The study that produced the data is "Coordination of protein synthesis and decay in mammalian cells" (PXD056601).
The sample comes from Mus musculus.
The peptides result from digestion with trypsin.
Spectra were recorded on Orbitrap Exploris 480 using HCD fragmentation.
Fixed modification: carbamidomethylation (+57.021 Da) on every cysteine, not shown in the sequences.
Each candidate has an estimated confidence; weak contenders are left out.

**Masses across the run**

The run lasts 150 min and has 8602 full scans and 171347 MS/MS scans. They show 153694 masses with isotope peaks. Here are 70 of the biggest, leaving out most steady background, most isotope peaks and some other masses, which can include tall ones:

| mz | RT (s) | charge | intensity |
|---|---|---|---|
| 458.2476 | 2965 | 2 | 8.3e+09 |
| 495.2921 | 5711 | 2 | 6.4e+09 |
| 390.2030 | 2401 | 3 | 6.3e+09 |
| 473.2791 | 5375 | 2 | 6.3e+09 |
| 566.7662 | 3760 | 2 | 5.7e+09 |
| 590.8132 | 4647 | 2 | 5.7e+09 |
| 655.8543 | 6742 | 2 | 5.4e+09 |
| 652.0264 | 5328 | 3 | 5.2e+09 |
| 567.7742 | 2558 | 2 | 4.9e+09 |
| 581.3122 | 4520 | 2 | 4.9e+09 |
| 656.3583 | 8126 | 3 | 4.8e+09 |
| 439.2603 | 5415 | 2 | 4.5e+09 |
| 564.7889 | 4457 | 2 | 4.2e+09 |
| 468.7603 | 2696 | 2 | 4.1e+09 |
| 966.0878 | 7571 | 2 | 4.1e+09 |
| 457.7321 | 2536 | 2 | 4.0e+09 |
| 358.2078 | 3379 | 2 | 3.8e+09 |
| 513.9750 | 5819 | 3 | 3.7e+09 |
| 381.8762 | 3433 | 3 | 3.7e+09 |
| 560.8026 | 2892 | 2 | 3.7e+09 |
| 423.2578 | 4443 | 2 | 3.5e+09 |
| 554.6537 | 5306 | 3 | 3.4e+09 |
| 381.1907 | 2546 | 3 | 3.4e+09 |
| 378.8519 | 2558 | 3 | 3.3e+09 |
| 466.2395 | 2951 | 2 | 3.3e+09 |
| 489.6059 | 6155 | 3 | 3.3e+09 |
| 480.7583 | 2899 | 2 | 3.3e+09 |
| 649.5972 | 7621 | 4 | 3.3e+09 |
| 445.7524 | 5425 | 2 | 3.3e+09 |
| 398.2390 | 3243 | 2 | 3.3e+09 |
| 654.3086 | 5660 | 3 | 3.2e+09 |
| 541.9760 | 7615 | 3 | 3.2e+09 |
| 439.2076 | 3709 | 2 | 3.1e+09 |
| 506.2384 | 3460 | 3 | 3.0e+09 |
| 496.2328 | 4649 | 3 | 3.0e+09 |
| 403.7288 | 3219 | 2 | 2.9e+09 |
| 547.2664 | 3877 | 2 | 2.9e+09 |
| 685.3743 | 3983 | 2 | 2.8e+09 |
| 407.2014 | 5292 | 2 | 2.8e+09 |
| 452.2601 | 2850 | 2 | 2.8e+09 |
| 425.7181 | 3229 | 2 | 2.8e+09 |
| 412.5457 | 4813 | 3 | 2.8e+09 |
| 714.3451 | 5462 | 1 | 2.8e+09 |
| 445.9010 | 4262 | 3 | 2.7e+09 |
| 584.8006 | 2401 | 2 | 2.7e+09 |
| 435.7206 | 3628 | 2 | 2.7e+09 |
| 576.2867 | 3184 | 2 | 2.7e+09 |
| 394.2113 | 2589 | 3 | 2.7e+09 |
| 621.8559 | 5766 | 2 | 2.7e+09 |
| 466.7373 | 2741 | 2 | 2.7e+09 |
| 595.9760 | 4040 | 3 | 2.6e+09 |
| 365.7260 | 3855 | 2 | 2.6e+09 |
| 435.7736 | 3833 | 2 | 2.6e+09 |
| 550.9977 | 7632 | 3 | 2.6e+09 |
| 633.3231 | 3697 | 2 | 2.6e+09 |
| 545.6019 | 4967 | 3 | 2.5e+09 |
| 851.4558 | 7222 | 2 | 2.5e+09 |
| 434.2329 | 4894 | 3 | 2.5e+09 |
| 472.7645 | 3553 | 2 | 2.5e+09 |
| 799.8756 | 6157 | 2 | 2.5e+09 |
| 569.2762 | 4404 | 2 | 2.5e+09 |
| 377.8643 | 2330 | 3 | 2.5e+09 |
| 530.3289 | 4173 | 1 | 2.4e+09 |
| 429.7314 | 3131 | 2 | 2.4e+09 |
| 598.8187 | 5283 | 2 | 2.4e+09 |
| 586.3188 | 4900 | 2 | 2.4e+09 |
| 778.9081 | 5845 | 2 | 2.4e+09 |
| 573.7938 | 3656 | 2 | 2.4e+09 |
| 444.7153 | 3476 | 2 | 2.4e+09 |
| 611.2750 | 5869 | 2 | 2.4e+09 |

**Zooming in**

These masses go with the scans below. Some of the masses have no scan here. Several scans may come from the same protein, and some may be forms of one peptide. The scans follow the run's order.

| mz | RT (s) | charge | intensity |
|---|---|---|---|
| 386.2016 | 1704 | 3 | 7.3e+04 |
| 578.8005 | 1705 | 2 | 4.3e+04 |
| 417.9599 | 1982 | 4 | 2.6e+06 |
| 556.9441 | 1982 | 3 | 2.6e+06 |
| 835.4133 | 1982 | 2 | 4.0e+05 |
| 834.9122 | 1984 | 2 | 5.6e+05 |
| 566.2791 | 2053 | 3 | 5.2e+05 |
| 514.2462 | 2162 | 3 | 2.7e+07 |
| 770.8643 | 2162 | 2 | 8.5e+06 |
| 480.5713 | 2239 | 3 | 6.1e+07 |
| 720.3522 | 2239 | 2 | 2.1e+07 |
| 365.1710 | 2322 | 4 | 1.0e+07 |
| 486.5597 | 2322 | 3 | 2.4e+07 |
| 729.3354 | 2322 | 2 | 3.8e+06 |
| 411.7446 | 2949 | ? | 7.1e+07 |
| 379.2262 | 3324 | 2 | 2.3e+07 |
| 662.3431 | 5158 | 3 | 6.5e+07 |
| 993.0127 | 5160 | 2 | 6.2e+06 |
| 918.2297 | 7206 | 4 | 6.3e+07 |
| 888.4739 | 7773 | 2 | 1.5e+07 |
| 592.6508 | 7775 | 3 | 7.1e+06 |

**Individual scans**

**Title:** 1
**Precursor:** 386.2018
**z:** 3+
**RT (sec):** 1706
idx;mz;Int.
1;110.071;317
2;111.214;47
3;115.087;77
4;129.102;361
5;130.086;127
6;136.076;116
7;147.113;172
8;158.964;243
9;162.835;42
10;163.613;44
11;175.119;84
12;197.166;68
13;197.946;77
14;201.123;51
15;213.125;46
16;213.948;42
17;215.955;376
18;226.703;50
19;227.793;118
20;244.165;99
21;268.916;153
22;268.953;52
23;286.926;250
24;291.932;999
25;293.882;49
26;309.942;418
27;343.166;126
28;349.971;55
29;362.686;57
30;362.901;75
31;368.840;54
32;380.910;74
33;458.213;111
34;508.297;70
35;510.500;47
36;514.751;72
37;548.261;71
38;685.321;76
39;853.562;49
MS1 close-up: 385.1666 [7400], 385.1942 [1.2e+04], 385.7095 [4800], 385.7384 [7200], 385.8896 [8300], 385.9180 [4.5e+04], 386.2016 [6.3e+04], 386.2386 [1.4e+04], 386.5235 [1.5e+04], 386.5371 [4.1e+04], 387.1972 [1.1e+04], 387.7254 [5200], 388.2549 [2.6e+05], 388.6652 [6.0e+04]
Explained peaks:
- y1 +K, 147.113
- y5, 548.261
- y6 +H, 685.321
- y6²⁺, 343.166
- y8²⁺ +TE, 458.213
- y9²⁺ +L, 514.751
- b6²⁺, 362.686
- y1-H2O, 129.102
- y1-NH3, 130.086
- H immonium, 110.071
First choice: KLTEHDQASK, high
From: Nuclear mitotic apparatus protein 1 (Numa1, E9Q7G0)

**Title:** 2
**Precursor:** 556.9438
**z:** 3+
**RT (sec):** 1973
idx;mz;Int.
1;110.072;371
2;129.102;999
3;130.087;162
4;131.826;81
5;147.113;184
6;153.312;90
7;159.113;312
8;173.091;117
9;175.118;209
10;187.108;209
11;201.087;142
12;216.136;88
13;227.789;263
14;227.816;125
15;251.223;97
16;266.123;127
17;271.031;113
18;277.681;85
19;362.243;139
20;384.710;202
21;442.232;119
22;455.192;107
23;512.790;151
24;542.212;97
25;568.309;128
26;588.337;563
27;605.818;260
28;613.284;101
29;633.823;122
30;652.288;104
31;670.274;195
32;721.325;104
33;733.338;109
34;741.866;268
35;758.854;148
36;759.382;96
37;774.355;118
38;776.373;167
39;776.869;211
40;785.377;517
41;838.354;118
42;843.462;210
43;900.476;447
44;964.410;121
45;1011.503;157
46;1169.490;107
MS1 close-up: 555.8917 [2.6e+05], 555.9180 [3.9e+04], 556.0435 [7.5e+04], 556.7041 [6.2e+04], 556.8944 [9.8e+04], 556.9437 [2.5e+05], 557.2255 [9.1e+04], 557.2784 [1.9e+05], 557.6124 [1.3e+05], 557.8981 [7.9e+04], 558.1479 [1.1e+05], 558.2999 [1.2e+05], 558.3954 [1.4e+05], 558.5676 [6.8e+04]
Explained peaks:
- y1 +K, 147.113
- y3 +SK, 362.243
- y5 +PE, 588.337
- y8 +PGT, 843.462
- y9 +G, 900.476
- y12²⁺ +THQ, 633.823
- y14²⁺ +SE, 741.866
- y15²⁺ +S, 785.377
- b2 +VS, 187.108
- y1-H2O, 129.102
- y1-NH3, 130.087
- y9-NH3²⁺, 442.232
- y10-NH3, 1011.503
- y14-NH3²⁺, 733.338
- y15-H2O²⁺, 776.373
- y15-NH3²⁺, 776.869
- a2, 159.113
- internal SK, 216.136
- internal HQ, 266.123
- internal SETH, 455.192
- H immonium, 110.072
First choice: VSSETHQGPGTPESKK, high
From: Nuclear mitotic apparatus protein 1 (Numa1, E9Q7G0)

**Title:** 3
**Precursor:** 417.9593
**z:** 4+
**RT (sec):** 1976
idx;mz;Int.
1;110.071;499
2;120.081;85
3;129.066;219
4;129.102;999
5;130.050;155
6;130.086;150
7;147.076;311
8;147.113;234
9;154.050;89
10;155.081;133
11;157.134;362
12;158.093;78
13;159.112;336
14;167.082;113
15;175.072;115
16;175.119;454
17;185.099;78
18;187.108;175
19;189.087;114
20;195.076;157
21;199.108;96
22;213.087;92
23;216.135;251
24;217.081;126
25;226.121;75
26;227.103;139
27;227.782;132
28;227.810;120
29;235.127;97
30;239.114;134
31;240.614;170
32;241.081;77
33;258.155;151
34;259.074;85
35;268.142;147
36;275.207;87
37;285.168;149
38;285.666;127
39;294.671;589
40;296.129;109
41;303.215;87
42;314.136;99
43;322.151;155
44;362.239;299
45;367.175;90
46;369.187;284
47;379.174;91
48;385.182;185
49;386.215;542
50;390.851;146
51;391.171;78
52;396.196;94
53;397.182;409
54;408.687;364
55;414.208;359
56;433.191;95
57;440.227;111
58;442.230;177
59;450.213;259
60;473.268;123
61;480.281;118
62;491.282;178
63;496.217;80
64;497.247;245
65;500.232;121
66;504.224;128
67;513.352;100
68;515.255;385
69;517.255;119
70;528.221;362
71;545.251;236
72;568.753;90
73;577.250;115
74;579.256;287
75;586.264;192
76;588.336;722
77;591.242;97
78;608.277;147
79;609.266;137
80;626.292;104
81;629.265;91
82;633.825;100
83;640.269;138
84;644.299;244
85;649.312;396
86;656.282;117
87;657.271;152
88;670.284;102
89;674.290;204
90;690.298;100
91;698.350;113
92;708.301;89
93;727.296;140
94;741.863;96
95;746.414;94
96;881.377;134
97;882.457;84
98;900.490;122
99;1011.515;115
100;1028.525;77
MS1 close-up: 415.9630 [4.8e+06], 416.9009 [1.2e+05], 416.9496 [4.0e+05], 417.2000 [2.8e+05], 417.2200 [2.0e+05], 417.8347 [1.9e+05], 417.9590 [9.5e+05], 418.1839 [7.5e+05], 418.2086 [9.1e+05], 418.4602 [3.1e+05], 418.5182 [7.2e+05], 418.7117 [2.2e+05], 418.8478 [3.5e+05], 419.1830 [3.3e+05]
The same neutral mass as scan 2, in a different charge state and at about the same time. The peaks in common include that scan's b2, y1, y3, y5, y9, y12²⁺ and y14²⁺.
Explained peaks:
- y1 +K, 147.113
- y2 +K, 275.207
- y3 +S, 362.239
- y4 +E, 491.282
- y5 +P, 588.336
- y5²⁺, 294.671
- y7 +GT, 746.414
- y9 +GP, 900.490
- y10 +Q, 1028.525
- y12²⁺ +TH, 633.825
- y13²⁺ +E, 698.350
- y14²⁺ +S, 741.863
- b2 +VS, 187.108
- b5 +SET, 504.224
- b7²⁺ +HQ, 385.182
- y1-H2O, 129.102
- y1-NH3, 130.086
- y4-H2O, 473.268
- y5-H2O²⁺, 285.666
- y9-H2O, 882.457
- y9-NH3²⁺, 442.230
- y10-NH3, 1011.515
- a2, 159.112
- internal PES, 314.136
- internal THQ, 367.175
- internal ETHQ, 496.217
- H immonium, 110.071
First choice: VSSETHQGPGTPESKK, high
From: Nuclear mitotic apparatus protein 1 (Numa1, E9Q7G0)
Likely also present: QREMEEQM(+15.99)R, charge 3, m/z 418.18; its peaks: y1 175.119, b2 285.168, b3 414.208, y3 450.213, b4 545.251, y4 579.256, b5 674.290, y5 708.301

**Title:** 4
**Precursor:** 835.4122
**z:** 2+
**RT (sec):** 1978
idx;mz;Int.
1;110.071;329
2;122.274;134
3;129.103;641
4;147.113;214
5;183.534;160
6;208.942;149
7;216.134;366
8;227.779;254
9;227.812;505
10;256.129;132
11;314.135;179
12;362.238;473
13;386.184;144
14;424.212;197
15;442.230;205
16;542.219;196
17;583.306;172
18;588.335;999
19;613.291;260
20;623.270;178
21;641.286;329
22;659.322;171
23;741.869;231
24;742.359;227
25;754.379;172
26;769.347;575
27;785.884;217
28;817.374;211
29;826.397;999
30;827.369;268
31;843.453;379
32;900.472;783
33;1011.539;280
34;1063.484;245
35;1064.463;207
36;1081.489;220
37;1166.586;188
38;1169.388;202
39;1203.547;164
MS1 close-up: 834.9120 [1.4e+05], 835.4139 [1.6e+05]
Explained peaks:
- y1 +K, 147.113
- y3 +SK, 362.238
- y5 +PE, 588.335
- y8 +PGT, 843.453
- y9 +G, 900.472
- y11²⁺ +HQ, 583.306
- y14²⁺ +SET, 741.869
- b6, 641.286
- b7 +Q, 769.347
- b11, 1081.489
- y1-H2O, 129.103
- y9-NH3²⁺, 442.230
- b3-H2O, 256.129
- b6-H2O, 623.270
- b11-H2O, 1063.484
- b11-NH3, 1064.463
- a6, 613.291
- parent-NH3²⁺, 826.397
- internal SK, 216.134
- internal PES, 314.135
- H immonium, 110.071
First choice: VSSETHQGPGTPESKK via the M+1 peak, high
From: Nuclear mitotic apparatus protein 1 (Numa1, E9Q7G0)

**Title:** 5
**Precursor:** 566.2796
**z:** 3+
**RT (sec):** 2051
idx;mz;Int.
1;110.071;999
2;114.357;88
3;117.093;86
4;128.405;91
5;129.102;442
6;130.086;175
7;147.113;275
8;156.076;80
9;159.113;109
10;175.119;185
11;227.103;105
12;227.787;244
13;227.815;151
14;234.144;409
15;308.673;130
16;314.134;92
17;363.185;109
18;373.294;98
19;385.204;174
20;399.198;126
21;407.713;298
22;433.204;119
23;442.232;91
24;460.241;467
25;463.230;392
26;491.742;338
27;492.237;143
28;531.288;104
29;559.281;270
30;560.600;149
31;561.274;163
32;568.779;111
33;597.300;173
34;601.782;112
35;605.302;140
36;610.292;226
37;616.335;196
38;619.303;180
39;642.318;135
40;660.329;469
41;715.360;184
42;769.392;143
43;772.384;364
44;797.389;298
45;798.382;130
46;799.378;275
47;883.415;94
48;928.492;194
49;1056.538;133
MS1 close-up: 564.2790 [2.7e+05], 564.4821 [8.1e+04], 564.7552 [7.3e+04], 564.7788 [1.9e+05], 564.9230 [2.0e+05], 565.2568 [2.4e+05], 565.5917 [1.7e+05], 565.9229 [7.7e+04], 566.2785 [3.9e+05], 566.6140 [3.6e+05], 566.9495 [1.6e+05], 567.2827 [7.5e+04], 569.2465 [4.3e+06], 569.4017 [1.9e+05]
Explained peaks:
- y1 +K, 147.113
- y2 +S, 234.144
- y3 +E, 363.185
- y4 +P, 460.241
- y7 +PGT, 715.360
- y8 +G, 772.384
- b5, 559.281
- b6 +T, 660.329
- b7 +H, 797.389
- b7²⁺, 399.198
- b8²⁺ +Q, 463.230
- b9²⁺ +G, 491.742
- b11²⁺ +PG, 568.779
- b12²⁺ +T, 619.303
- y1-H2O, 129.102
- y1-NH3, 130.086
- y4-H2O, 442.232
- y9-NH3, 883.415
- y11-NH3²⁺, 561.274
- b6-H2O, 642.318
- b12-H2O²⁺, 610.292
- a5, 531.288
- a7, 769.392
- parent-NH3³⁺, 560.600
- internal PE, 227.103
- internal PES, 314.134
- H immonium, 110.071
First choice: RVSSETHQGPGTPESK, high
From: Nuclear mitotic apparatus protein 1 (Numa1, E9Q7G0)

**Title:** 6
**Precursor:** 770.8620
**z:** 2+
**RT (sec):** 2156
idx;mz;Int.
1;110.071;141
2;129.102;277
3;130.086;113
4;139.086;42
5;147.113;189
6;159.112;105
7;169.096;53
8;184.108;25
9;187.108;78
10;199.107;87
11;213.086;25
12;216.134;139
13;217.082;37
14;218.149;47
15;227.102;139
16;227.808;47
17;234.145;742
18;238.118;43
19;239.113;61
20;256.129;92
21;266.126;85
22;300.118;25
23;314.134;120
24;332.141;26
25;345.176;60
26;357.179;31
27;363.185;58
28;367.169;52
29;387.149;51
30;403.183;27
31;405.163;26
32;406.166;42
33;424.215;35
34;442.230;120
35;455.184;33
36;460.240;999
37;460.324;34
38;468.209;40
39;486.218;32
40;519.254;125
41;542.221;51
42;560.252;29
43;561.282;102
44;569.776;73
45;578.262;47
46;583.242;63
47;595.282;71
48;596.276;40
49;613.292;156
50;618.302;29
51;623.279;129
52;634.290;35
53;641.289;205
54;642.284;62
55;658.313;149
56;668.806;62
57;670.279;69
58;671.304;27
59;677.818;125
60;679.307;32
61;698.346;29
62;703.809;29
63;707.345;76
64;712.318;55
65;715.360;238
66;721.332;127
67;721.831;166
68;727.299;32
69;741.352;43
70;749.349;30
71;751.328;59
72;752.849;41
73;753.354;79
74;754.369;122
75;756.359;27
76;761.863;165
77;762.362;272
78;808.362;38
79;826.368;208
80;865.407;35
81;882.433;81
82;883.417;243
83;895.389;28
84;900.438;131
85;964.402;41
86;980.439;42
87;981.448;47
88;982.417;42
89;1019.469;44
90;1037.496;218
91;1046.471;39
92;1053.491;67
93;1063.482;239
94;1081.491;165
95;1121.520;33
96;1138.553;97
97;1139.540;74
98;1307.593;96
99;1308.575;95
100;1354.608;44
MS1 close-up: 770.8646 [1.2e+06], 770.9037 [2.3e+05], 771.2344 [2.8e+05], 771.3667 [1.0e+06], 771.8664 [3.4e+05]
Compared with scan 3, this peptide measures about 128.10 Da lighter. Recurring here: that scan's b2 and y1. Shifted by that mass: scan 3's y3 to 234.145 (y2 here), y4 to 363.185 (y3 here), y5 to 460.240 (y4 here), y7 to 618.302 (y6 here), y10 to 900.438 (y9 here).
Explained peaks:
- y1 +K, 147.113
- y2 +S, 234.145
- y3 +E, 363.185
- y4 +P, 460.240
- y5 +T, 561.282
- y6 +G, 618.302
- y7 +P, 715.360
- y9 +QG, 900.438
- y10 +H, 1037.496
- y10²⁺, 519.254
- y11 +T, 1138.553
- y11²⁺, 569.776
- y12²⁺ +E, 634.290
- y13 +S, 1354.608
- y13²⁺, 677.818
- y14²⁺ +S, 721.332
- b2 +VS, 187.108
- b4 +SE, 403.183
- b6 +TH, 641.289
- b8 +QG, 826.368
- b10 +PG, 980.439
- b11 +T, 1081.491
- b13 +PE, 1307.593
- y1-H2O, 129.102
- y1-NH3, 130.086
- y2-H2O, 216.134
- y3-H2O, 345.176
- y4-H2O, 442.230
- y7-NH3, 698.346
- y8-H2O, 754.369
- y9-H2O, 882.433
- y9-NH3, 883.417
- y11-NH3, 1121.520
- y13-H2O²⁺, 668.806
- y14-H2O²⁺, 712.318
- b2-H2O, 169.096
- b3-H2O, 256.129
- b5-H2O, 486.218
- b6-H2O, 623.279
- b7-H2O, 751.328
- b8-H2O, 808.362
- b11-H2O, 1063.482
- a2, 159.112
- a6, 613.292
- a11, 1053.491
- parent-H2O²⁺, 761.863
- parent-NH3²⁺, 762.362
- internal TP, 199.107
- internal SE, 217.082
- internal PE, 227.102
- internal TH, 239.113
- internal HQ, 266.126
- internal PES, 314.134
- internal THQ, 367.169
- internal SSET, 405.163
- H immonium, 110.071
- y14²⁺+i, 721.831
- b10+i, 981.448
First choice: VSSETHQGPGTPESK, high
From: Nuclear mitotic apparatus protein 1 (Numa1, E9Q7G0)

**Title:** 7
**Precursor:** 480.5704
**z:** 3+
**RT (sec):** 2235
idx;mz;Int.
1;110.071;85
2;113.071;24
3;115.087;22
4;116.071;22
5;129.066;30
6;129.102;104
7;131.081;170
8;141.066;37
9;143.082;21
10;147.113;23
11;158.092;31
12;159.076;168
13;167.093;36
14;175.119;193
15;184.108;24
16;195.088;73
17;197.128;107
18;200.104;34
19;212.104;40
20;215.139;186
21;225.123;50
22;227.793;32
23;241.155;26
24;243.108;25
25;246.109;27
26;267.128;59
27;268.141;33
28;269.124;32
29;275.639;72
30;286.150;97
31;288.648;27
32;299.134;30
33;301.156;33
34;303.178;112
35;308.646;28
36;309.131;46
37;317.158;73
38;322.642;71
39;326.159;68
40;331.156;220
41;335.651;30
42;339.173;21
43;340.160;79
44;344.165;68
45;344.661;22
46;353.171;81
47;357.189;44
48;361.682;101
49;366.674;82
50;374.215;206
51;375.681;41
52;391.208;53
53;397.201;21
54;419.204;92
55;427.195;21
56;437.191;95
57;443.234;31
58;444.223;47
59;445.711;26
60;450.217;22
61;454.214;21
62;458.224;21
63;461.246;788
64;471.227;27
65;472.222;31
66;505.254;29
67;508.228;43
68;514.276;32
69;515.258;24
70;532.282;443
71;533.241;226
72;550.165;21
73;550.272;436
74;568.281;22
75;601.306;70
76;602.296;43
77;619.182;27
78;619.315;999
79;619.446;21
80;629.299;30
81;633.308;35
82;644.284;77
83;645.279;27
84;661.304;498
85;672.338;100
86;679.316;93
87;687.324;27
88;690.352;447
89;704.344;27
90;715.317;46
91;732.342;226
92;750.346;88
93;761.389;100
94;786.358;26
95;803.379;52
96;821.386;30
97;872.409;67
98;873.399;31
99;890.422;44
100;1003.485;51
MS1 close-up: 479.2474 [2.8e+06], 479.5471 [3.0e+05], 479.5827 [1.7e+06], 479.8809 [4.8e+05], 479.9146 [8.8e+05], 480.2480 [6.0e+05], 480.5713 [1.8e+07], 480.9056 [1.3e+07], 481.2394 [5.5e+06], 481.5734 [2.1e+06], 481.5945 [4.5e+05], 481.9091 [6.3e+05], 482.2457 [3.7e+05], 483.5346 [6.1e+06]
Explained peaks:
- y1 +R, 175.119
- y2 +Q, 303.178
- y3 +A, 374.215
- y4 +S, 461.246
- y5 +A, 532.282
- y6 +S, 619.315
- y7 +A, 690.352
- y8 +A, 761.389
- y10 +NQ, 1003.485
- b6, 679.316
- b6²⁺, 340.160
- b7 +A, 750.346
- b7²⁺, 375.681
- b8 +A, 821.386
- y1-NH3, 158.092
- y2-NH3, 286.150
- y3-NH3, 357.189
- y4-H2O, 443.234
- y4-NH3, 444.223
- y5-H2O, 514.276
- y5-NH3, 515.258
- y6-H2O, 601.306
- y6-NH3, 602.296
- y6-H2O²⁺, 301.156
- y7-H2O, 672.338
- b2-H2O, 225.123
- b4-H2O, 419.204
- b5-H2O, 533.241
- b5-H2O²⁺, 267.128
- b6-H2O, 661.304
- b6-H2O²⁺, 331.156
- b7-H2O, 732.342
- b7-H2O²⁺, 366.674
- b8-H2O, 803.379
- b9-H2O²⁺, 445.711
- a2, 215.139
- internal AA-CO, 115.087
- internal AS-CO, 131.081
- internal AS-H2O, 141.066
- internal AA, 143.082
- internal AS, 159.076
- internal GH-CO, 167.093
- internal GH, 195.088
- internal QA, 200.104
- internal NQ, 243.108
- internal SAS, 246.109
- internal GHN, 309.131
- internal GHNQ, 437.191
- H immonium, 110.071
First choice: ELGHNQAASASAQR, high
From: Nuclear mitotic apparatus protein 1 (Numa1, E9Q7G0)

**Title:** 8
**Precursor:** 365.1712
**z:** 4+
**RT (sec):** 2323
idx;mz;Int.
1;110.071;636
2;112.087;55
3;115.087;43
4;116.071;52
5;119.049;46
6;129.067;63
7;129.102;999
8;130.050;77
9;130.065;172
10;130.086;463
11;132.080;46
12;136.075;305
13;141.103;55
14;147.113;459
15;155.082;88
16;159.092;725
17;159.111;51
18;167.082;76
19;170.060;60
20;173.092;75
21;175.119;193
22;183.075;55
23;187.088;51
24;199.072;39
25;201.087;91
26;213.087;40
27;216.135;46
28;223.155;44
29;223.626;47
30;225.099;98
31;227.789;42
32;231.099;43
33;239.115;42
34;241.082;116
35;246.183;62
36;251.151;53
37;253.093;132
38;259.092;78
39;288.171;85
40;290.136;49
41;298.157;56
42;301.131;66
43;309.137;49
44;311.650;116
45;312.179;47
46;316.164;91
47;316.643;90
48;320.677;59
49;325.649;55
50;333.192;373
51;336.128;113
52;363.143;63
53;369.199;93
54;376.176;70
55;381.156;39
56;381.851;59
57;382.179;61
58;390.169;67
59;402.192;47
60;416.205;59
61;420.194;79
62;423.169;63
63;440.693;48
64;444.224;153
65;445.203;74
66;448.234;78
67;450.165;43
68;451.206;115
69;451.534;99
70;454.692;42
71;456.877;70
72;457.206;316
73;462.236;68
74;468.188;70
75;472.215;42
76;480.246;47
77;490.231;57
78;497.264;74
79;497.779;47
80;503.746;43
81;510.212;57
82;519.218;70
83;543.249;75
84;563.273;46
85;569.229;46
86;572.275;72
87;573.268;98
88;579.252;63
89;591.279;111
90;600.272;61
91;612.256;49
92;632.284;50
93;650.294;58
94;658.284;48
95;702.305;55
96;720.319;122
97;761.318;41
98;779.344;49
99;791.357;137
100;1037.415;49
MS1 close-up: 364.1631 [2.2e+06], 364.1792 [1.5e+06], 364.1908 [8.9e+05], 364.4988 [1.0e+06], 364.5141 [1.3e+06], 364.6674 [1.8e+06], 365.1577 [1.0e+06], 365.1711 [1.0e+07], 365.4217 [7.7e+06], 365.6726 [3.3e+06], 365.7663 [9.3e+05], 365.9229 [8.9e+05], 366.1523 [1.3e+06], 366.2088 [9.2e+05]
Explained peaks:
- y1 +K, 147.113
- y2 +W, 333.192
- y3 +E, 462.236
- y4 +E, 591.279
- y5 +E, 720.319
- y6 +A, 791.357
- y8²⁺ +SK, 503.746
- y9²⁺ +H, 572.275
- y9³⁺, 381.851
- y10³⁺ +D, 420.194
- y1-H2O, 129.102
- y1-NH3, 130.086
- y2-NH3, 316.164
- y3-H2O, 444.224
- y3-NH3, 445.203
- y4-H2O, 573.268
- y5-H2O, 702.305
- y9-H2O²⁺, 563.273
- b2-NH3, 183.075
- b6-NH3, 650.294
- b6-NH3²⁺, 325.649
- H immonium, 110.071
- W immonium, 159.092
First choice: AQDHSKAEEEWK, high
From: Nuclear mitotic apparatus protein 1 (Numa1, E9Q7G0)

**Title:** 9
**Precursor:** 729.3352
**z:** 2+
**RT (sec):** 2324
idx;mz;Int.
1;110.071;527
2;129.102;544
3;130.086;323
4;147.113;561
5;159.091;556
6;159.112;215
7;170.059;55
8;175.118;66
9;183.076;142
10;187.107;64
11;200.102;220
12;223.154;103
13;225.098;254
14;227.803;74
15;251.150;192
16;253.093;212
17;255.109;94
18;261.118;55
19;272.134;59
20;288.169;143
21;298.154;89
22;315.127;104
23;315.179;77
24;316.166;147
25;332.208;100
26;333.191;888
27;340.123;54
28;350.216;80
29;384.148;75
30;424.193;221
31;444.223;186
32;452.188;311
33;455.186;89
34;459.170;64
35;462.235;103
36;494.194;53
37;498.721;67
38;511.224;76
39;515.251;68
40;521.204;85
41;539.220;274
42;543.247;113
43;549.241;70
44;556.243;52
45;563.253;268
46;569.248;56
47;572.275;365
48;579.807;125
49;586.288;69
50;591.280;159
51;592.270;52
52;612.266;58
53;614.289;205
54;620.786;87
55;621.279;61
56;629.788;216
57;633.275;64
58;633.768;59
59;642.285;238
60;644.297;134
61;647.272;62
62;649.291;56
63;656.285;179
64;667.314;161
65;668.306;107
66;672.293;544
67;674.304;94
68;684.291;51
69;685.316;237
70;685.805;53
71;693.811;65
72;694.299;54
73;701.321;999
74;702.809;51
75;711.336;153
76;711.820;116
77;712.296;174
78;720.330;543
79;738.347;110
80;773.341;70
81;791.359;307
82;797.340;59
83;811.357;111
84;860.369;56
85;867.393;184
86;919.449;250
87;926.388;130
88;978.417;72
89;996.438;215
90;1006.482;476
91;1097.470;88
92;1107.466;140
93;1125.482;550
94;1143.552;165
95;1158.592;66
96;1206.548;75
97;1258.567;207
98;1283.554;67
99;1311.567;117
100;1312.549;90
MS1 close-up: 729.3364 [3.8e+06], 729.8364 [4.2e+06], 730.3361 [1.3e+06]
The same neutral mass as scan 8, at another charge and at about the same time. Recurring here: scan 8's y1, y2, y3, y4, y6 and y9²⁺.
Explained peaks:
- y1 +K, 147.113
- y2 +W, 333.191
- y3 +E, 462.235
- y4 +E, 591.280
- y6 +AE, 791.359
- y7 +K, 919.449
- y8 +S, 1006.482
- y9 +H, 1143.552
- y9²⁺, 572.275
- y10 +D, 1258.567
- y10²⁺, 629.788
- y11²⁺ +Q, 693.811
- b2 +AQ, 200.102
- b3 +D, 315.127
- b4 +H, 452.188
- b5 +S, 539.220
- b6 +K, 667.314
- b7 +A, 738.347
- b8 +E, 867.393
- b9 +E, 996.438
- b9²⁺, 498.721
- b10 +E, 1125.482
- b11 +W, 1311.567
- b11²⁺, 656.285
- y1-H2O, 129.102
- y1-NH3, 130.086
- y2-H2O, 315.179
- y2-NH3, 316.166
- y3-H2O, 444.223
- y6-H2O, 773.341
- y10-H2O²⁺, 620.786
- y10-NH3²⁺, 621.279
- b2-NH3, 183.076
- b5-H2O, 521.204
- b9-H2O, 978.417
- b10-H2O, 1107.466
- b11-H2O²⁺, 647.272
- a4, 424.193
- a5, 511.224
- internal HS, 225.098
- internal DH, 253.093
- internal DHS, 340.123
- internal AEEE, 459.170
- H immonium, 110.071
- W immonium, 159.091
First choice: AQDHSKAEEEWK, high
From: Nuclear mitotic apparatus protein 1 (Numa1, E9Q7G0)

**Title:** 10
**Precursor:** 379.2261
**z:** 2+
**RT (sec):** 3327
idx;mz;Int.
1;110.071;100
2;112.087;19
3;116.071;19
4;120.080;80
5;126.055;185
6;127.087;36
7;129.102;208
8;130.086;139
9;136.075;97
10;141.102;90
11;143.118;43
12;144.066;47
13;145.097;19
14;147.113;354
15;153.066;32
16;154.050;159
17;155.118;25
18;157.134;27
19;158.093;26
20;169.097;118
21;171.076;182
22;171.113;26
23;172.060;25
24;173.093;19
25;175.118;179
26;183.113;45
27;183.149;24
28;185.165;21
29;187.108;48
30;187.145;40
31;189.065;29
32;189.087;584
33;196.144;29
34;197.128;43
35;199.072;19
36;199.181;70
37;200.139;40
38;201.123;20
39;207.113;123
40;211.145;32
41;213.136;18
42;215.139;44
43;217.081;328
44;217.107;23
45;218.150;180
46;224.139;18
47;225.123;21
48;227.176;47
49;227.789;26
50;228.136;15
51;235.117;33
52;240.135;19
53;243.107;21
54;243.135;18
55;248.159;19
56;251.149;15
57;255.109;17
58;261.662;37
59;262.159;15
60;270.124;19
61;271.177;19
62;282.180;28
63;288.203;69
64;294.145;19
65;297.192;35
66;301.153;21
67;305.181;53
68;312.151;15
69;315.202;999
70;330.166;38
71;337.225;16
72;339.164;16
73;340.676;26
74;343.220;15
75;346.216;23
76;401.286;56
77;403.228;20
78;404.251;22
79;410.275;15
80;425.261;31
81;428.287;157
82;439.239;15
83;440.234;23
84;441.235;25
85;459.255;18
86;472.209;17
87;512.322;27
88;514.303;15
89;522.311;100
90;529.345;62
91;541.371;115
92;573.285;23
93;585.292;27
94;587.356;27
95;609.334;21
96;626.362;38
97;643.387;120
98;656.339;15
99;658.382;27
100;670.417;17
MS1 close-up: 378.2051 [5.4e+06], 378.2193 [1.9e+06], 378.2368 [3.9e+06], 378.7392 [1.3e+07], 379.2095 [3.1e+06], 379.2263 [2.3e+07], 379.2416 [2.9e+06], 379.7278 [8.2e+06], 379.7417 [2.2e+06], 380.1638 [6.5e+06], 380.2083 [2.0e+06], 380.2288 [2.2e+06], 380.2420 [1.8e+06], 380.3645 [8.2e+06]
Explained peaks:
- y1 +K, 147.113
- y2 +A, 218.150
- y3 +P, 315.202
- y4 +L, 428.287
- y5 +L, 541.371
- y6 +E, 670.417
- b2 +SE, 217.081
- b3 +L, 330.166
- y1-H2O, 129.102
- y1-NH3, 130.086
- y2-H2O, 200.139
- y2-NH3, 201.123
- y3-H2O, 297.192
- y4-H2O, 410.275
- b2-H2O, 199.072
- a2, 189.087
- internal PA-CO, 141.102
- internal PA, 169.097
- internal LP-CO, 183.149
- internal LL-CO, 199.181
- internal LP, 211.145
- internal EL-CO, 215.139
- internal EL-H2O, 225.123
- internal LL, 227.176
- internal EL, 243.135
- internal LPA, 282.180
First choice: SELLPAK, high
From: Nuclear mitotic apparatus protein 1 (Numa1, E9Q7G0) (or a close relative)

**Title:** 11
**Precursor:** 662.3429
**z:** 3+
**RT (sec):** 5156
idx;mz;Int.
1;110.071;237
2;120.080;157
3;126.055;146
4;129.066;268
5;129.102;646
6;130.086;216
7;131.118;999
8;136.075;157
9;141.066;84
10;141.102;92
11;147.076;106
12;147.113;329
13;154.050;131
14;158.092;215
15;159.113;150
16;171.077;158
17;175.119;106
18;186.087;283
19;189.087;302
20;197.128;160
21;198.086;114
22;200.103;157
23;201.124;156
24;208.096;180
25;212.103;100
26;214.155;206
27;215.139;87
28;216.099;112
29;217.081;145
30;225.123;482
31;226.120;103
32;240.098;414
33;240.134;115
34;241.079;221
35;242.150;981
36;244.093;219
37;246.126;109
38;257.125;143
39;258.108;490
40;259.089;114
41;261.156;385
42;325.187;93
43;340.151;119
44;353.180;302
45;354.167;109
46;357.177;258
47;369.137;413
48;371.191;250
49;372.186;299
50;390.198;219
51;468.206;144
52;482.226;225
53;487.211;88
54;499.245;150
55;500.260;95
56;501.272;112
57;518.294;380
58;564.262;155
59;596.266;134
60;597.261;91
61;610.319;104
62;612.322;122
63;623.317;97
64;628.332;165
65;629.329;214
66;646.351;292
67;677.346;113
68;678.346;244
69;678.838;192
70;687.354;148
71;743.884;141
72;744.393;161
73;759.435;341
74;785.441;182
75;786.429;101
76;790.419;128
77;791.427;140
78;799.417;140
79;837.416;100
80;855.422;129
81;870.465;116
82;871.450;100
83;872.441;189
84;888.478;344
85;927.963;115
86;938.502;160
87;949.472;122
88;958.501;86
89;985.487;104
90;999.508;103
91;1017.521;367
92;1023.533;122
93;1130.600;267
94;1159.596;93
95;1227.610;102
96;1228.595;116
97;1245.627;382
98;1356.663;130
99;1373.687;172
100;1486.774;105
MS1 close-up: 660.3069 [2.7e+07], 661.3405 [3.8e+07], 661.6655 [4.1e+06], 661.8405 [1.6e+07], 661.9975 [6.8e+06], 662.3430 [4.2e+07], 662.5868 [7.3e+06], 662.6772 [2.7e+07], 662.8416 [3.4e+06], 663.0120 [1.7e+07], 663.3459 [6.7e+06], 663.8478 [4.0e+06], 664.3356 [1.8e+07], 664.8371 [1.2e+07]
Explained peaks:
- y1 +K, 147.113
- y2 +N, 261.156
- y3 +E, 390.198
- y4 +K, 518.294
- y5 +Q, 646.351
- y6 +L, 759.435
- y7 +E, 888.478
- y8 +E, 1017.521
- y9 +L, 1130.600
- y10 +D, 1245.627
- y10²⁺, 623.317
- y11 +Q, 1373.687
- y11²⁺, 687.354
- y12 +L, 1486.774
- y12²⁺, 743.884
- y14²⁺ +EQ, 872.441
- b2 +LQ, 242.150
- b3 +E, 371.191
- b4 +Q, 499.245
- b7 +LQD, 855.422
- y1-H2O, 129.102
- y1-NH3, 130.086
- y3-H2O, 372.186
- y5-NH3, 629.329
- y7-H2O, 870.465
- y7-NH3, 871.450
- y8-H2O, 999.508
- y8-H2O²⁺, 500.260
- y10-H2O, 1227.610
- y10-NH3, 1228.595
- y11-NH3, 1356.663
- y11-H2O²⁺, 678.346
- y11-NH3²⁺, 678.838
- y15-NH3²⁺, 927.963
- b2-NH3, 225.123
- b3-H2O, 353.180
- b3-NH3, 354.167
- b4-NH3, 482.226
- b7-H2O, 837.416
- a2, 214.155
- internal QD-CO, 216.099
- internal QE-H2O, 240.098
- internal QD, 244.093
- internal QE, 258.108
- internal LQD, 357.177
First choice: LQEQLQDLEELQKENK, high
From: Nuclear mitotic apparatus protein 1 (Numa1, E9Q7G0)

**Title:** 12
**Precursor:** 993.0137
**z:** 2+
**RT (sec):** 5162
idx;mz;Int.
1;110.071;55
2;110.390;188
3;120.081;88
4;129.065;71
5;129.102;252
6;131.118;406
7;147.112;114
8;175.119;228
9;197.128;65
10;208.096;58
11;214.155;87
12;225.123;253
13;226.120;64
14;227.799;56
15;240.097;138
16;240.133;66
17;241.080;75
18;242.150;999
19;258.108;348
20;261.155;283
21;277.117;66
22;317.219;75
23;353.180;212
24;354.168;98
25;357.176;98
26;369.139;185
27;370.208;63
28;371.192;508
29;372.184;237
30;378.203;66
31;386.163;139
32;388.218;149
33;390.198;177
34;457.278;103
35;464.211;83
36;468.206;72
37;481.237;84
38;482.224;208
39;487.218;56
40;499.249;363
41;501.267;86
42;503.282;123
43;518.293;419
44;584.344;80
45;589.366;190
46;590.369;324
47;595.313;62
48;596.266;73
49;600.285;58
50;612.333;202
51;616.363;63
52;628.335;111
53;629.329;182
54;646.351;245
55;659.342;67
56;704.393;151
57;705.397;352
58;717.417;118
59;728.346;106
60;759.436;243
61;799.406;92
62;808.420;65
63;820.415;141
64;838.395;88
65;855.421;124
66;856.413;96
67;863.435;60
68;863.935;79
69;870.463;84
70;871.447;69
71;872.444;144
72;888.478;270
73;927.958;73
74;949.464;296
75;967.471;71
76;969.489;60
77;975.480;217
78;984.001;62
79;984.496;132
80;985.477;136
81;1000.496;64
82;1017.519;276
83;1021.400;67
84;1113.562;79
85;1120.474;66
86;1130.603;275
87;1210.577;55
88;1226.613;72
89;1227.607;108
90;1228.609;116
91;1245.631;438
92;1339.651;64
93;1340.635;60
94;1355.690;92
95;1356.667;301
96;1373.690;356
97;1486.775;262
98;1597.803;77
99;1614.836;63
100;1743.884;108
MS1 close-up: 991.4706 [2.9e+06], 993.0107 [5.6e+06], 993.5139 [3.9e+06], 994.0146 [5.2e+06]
The same neutral mass as scan 11, at another charge and at about the same time. Recurring here: scan 11's y6, y7, y8, y9, y10, y11, y12 and y14²⁺.
Explained peaks:
- y1 +K, 147.112
- y2 +N, 261.155
- y3 +E, 390.198
- y4 +K, 518.293
- y5 +Q, 646.351
- y6 +L, 759.436
- y7 +E, 888.478
- y8 +E, 1017.519
- y9 +L, 1130.603
- y10 +D, 1245.631
- y11 +Q, 1373.690
- y12 +L, 1486.775
- y13 +Q, 1614.836
- y14 +E, 1743.884
- y14²⁺, 872.444
- b2 +LQ, 242.150
- b3 +E, 371.192
- b4 +Q, 499.249
- b5 +L, 612.333
- b7 +QD, 855.421
- y1-H2O, 129.102
- y3-H2O, 372.184
- y4-NH3, 501.267
- y5-H2O, 628.335
- y5-NH3, 629.329
- y7-H2O, 870.463
- y7-NH3, 871.447
- y8-NH3, 1000.496
- y10-NH3, 1228.609
- y11-H2O, 1355.690
- y11-NH3, 1356.667
- y13-NH3, 1597.803
- y13-NH3²⁺, 799.406
- y14-H2O²⁺, 863.435
- y14-NH3²⁺, 863.935
- y15-NH3²⁺, 927.958
- b2-NH3, 225.123
- b3-H2O, 353.180
- b3-NH3, 354.168
- b4-H2O, 481.237
- b4-NH3, 482.224
- b5-NH3, 595.313
- b7-NH3, 838.395
- a2, 214.155
- parent-H2O²⁺, 984.001
- parent-NH3²⁺, 984.496
- internal QE-H2O, 240.097
- internal QE, 258.108
- internal LQD, 357.176
- internal QLQ, 370.208
First choice: LQEQLQDLEELQKENK, high
From: Nuclear mitotic apparatus protein 1 (Numa1, E9Q7G0)

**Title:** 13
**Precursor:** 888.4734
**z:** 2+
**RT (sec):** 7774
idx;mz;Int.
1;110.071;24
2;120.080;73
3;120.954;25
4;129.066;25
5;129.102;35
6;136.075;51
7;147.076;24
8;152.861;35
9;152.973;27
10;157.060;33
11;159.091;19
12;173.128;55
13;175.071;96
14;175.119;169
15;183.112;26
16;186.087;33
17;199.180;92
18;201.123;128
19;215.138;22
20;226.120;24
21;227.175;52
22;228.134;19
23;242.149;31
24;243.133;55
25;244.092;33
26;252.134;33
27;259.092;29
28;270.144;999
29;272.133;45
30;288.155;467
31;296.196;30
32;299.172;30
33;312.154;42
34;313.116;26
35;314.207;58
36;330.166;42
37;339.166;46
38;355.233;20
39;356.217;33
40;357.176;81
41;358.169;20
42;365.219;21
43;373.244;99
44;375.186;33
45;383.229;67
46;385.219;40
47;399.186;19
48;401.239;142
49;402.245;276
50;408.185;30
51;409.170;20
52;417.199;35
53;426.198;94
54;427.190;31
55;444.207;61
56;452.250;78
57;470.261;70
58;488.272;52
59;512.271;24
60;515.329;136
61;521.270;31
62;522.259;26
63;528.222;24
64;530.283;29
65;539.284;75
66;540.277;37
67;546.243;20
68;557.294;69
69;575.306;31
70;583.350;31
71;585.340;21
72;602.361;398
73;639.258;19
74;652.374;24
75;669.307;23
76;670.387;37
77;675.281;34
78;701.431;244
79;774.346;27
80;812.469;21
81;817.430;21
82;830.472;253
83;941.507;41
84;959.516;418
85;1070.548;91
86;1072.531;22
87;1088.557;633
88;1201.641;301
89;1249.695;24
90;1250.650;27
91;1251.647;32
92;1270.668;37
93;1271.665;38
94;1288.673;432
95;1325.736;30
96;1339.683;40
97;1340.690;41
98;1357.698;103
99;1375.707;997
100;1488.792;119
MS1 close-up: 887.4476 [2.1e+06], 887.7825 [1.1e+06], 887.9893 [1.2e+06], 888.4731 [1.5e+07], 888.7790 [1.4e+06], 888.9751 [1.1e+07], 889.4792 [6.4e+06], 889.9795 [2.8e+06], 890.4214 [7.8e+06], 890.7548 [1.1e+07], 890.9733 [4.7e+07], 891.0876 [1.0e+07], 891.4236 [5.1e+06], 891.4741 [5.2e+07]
Explained peaks:
- y1 +R, 175.119
- y3 +LN, 402.245
- y4 +I, 515.329
- y5 +S, 602.361
- y6 +V, 701.431
- y7 +E, 830.472
- y8 +E, 959.516
- y9 +E, 1088.557
- y10 +L, 1201.641
- y11 +S, 1288.673
- y12 +S, 1375.707
- y13 +I, 1488.792
- b2 +SS, 175.071
- b3 +L, 288.155
- b4 +I, 401.239
- b5 +S, 488.272
- b6 +S, 575.306
- b8 +LE, 817.430
- y2-NH3, 272.133
- y3-NH3, 385.219
- y5-NH3, 585.340
- y7-H2O, 812.469
- y8-H2O, 941.507
- y9-H2O, 1070.548
- y11-H2O, 1270.668
- y12-H2O, 1357.698
- b2-H2O, 157.060
- b3-H2O, 270.144
- b4-H2O, 383.229
- b5-H2O, 470.261
- b6-H2O, 557.294
- a2, 147.076
- a4, 373.244
- internal SL-CO, 173.128
- internal SL-H2O, 183.112
- internal LI-CO, 199.180
- internal SL, 201.123
- internal LE-CO, 215.138
- internal LI, 227.175
- internal LN, 228.134
- internal LE, 243.133
- internal EE, 259.092
- internal SLI-H2O, 296.196
- internal SLE-H2O, 312.154
- internal SLI, 314.207
- internal SLE, 330.166
- internal SSLE, 417.199
- y11-H2O+i, 1271.665
First choice: SSLISSLEEEVSILNR, high
From: Nuclear mitotic apparatus protein 1 (Numa1, E9Q7G0)

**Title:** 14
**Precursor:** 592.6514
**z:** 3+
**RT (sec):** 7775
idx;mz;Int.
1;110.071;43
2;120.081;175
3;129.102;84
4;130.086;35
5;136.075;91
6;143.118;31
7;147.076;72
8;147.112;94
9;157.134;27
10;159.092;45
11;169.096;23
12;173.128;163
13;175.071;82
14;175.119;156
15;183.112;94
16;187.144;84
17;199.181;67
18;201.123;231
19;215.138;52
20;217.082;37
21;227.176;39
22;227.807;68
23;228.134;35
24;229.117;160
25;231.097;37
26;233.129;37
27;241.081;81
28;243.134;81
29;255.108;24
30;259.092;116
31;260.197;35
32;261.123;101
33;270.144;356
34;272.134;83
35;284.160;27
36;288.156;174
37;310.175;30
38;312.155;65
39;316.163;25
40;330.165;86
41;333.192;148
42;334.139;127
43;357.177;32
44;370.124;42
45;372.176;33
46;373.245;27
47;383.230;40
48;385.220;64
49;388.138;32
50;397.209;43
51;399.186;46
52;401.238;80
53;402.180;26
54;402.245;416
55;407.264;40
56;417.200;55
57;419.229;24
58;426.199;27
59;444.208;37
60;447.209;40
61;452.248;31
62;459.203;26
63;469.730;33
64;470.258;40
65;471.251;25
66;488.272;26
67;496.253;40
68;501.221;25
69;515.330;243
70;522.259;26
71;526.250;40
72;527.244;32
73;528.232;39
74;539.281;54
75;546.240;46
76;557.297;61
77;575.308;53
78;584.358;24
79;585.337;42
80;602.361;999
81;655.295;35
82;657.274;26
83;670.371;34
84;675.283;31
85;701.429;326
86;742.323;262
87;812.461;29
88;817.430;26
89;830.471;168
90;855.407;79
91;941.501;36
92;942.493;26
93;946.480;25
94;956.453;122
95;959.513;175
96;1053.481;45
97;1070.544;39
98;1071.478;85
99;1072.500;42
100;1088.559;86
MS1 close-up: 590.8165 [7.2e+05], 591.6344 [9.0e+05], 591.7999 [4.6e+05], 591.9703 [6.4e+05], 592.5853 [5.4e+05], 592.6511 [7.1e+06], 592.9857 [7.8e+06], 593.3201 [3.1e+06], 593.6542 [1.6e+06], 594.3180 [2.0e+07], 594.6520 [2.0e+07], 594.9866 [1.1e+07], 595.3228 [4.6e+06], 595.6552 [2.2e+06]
The same neutral mass as scan 13, in a different charge state and at about the same time. Recurring here: scan 13's y1, y3, y4, y5, y6, y7, y8 and y9.
Explained peaks:
- y1 +R, 175.119
- y3 +LN, 402.245
- y4 +I, 515.330
- y5 +S, 602.361
- y6 +V, 701.429
- y7 +E, 830.471
- y8 +E, 959.513
- y9 +E, 1088.559
- b2 +SS, 175.071
- b3 +L, 288.156
- b4 +I, 401.238
- b5 +S, 488.272
- b6 +S, 575.308
- b8 +LE, 817.430
- b9 +E, 946.480
- y2-NH3, 272.134
- y3-NH3, 385.220
- y5-NH3, 585.337
- y7-H2O, 812.461
- y8-H2O, 941.501
- y8-NH3, 942.493
- y8-H2O²⁺, 471.251
- y9-H2O, 1070.544
- b3-H2O, 270.144
- b4-H2O, 383.230
- b5-H2O, 470.258
- b6-H2O, 557.297
- b7-H2O, 670.371
- a2, 147.076
- a4, 373.245
- internal SL-CO, 173.128
- internal SL-H2O, 183.112
- internal LI-CO, 199.181
- internal SL, 201.123
- internal LE-CO, 215.138
- internal LI, 227.176
- internal LN, 228.134
- internal EV, 229.117
- internal EE-CO, 231.097
- internal EE-H2O, 241.081
- internal LE, 243.134
- internal EE, 259.092
- internal SLE-H2O, 312.155
- internal SLE, 330.165
- internal EEE-H2O, 370.124
- internal LEE, 372.176
- internal EEE, 388.138
- internal SSLE, 417.200
- internal LEEE, 501.221
First choice: SSLISSLEEEVSILNR, high
From: Nuclear mitotic apparatus protein 1 (Numa1, E9Q7G0)

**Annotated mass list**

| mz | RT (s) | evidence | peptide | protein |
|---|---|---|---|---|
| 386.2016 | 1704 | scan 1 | KLTEHDQASK | Numa1 |
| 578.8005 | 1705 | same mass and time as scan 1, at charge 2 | KLTEHDQASK | Numa1 |
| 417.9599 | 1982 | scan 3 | VSSETHQGPGTPESKK | Numa1 |
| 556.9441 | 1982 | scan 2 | VSSETHQGPGTPESKK | Numa1 |
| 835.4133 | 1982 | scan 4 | VSSETHQGPGTPESKK via the M+1 peak | Numa1 |
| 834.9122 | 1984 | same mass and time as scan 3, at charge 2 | VSSETHQGPGTPESKK | Numa1 |
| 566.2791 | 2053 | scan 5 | RVSSETHQGPGTPESK | Numa1 |
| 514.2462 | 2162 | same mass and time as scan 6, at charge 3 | VSSETHQGPGTPESK | Numa1 |
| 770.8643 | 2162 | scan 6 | VSSETHQGPGTPESK | Numa1 |
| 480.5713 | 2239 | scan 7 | ELGHNQAASASAQR | Numa1 |
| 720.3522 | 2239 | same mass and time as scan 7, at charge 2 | ELGHNQAASASAQR | Numa1 |
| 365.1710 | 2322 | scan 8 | AQDHSKAEEEWK | Numa1 |
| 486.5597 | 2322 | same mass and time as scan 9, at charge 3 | AQDHSKAEEEWK | Numa1 |
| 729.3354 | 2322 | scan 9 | AQDHSKAEEEWK | Numa1 |
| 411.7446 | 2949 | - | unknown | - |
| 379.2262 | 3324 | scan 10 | SELLPAK | Numa1 (or a close relative) |
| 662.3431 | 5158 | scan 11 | LQEQLQDLEELQKENK | Numa1 |
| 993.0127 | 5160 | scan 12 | LQEQLQDLEELQKENK | Numa1 |
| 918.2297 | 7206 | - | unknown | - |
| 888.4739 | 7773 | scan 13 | SSLISSLEEEVSILNR | Numa1 |
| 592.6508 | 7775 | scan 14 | SSLISSLEEEVSILNR | Numa1 |

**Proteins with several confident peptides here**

- Scans 1, 2, 3, 4, 5, 6, 7, 8, 9, 10, 11, 12, 13 and 14: 9 peptides of Nuclear mitotic apparatus protein 1 (Numa1, E9Q7G0). These scans cover residues 1173-1186, 1195-1206, 1220-1235, 1354-1360, 1539-1548, 1613-1628 and 1971-1987 of its 2094 residues. 1 of the peptides could also come from a close relative.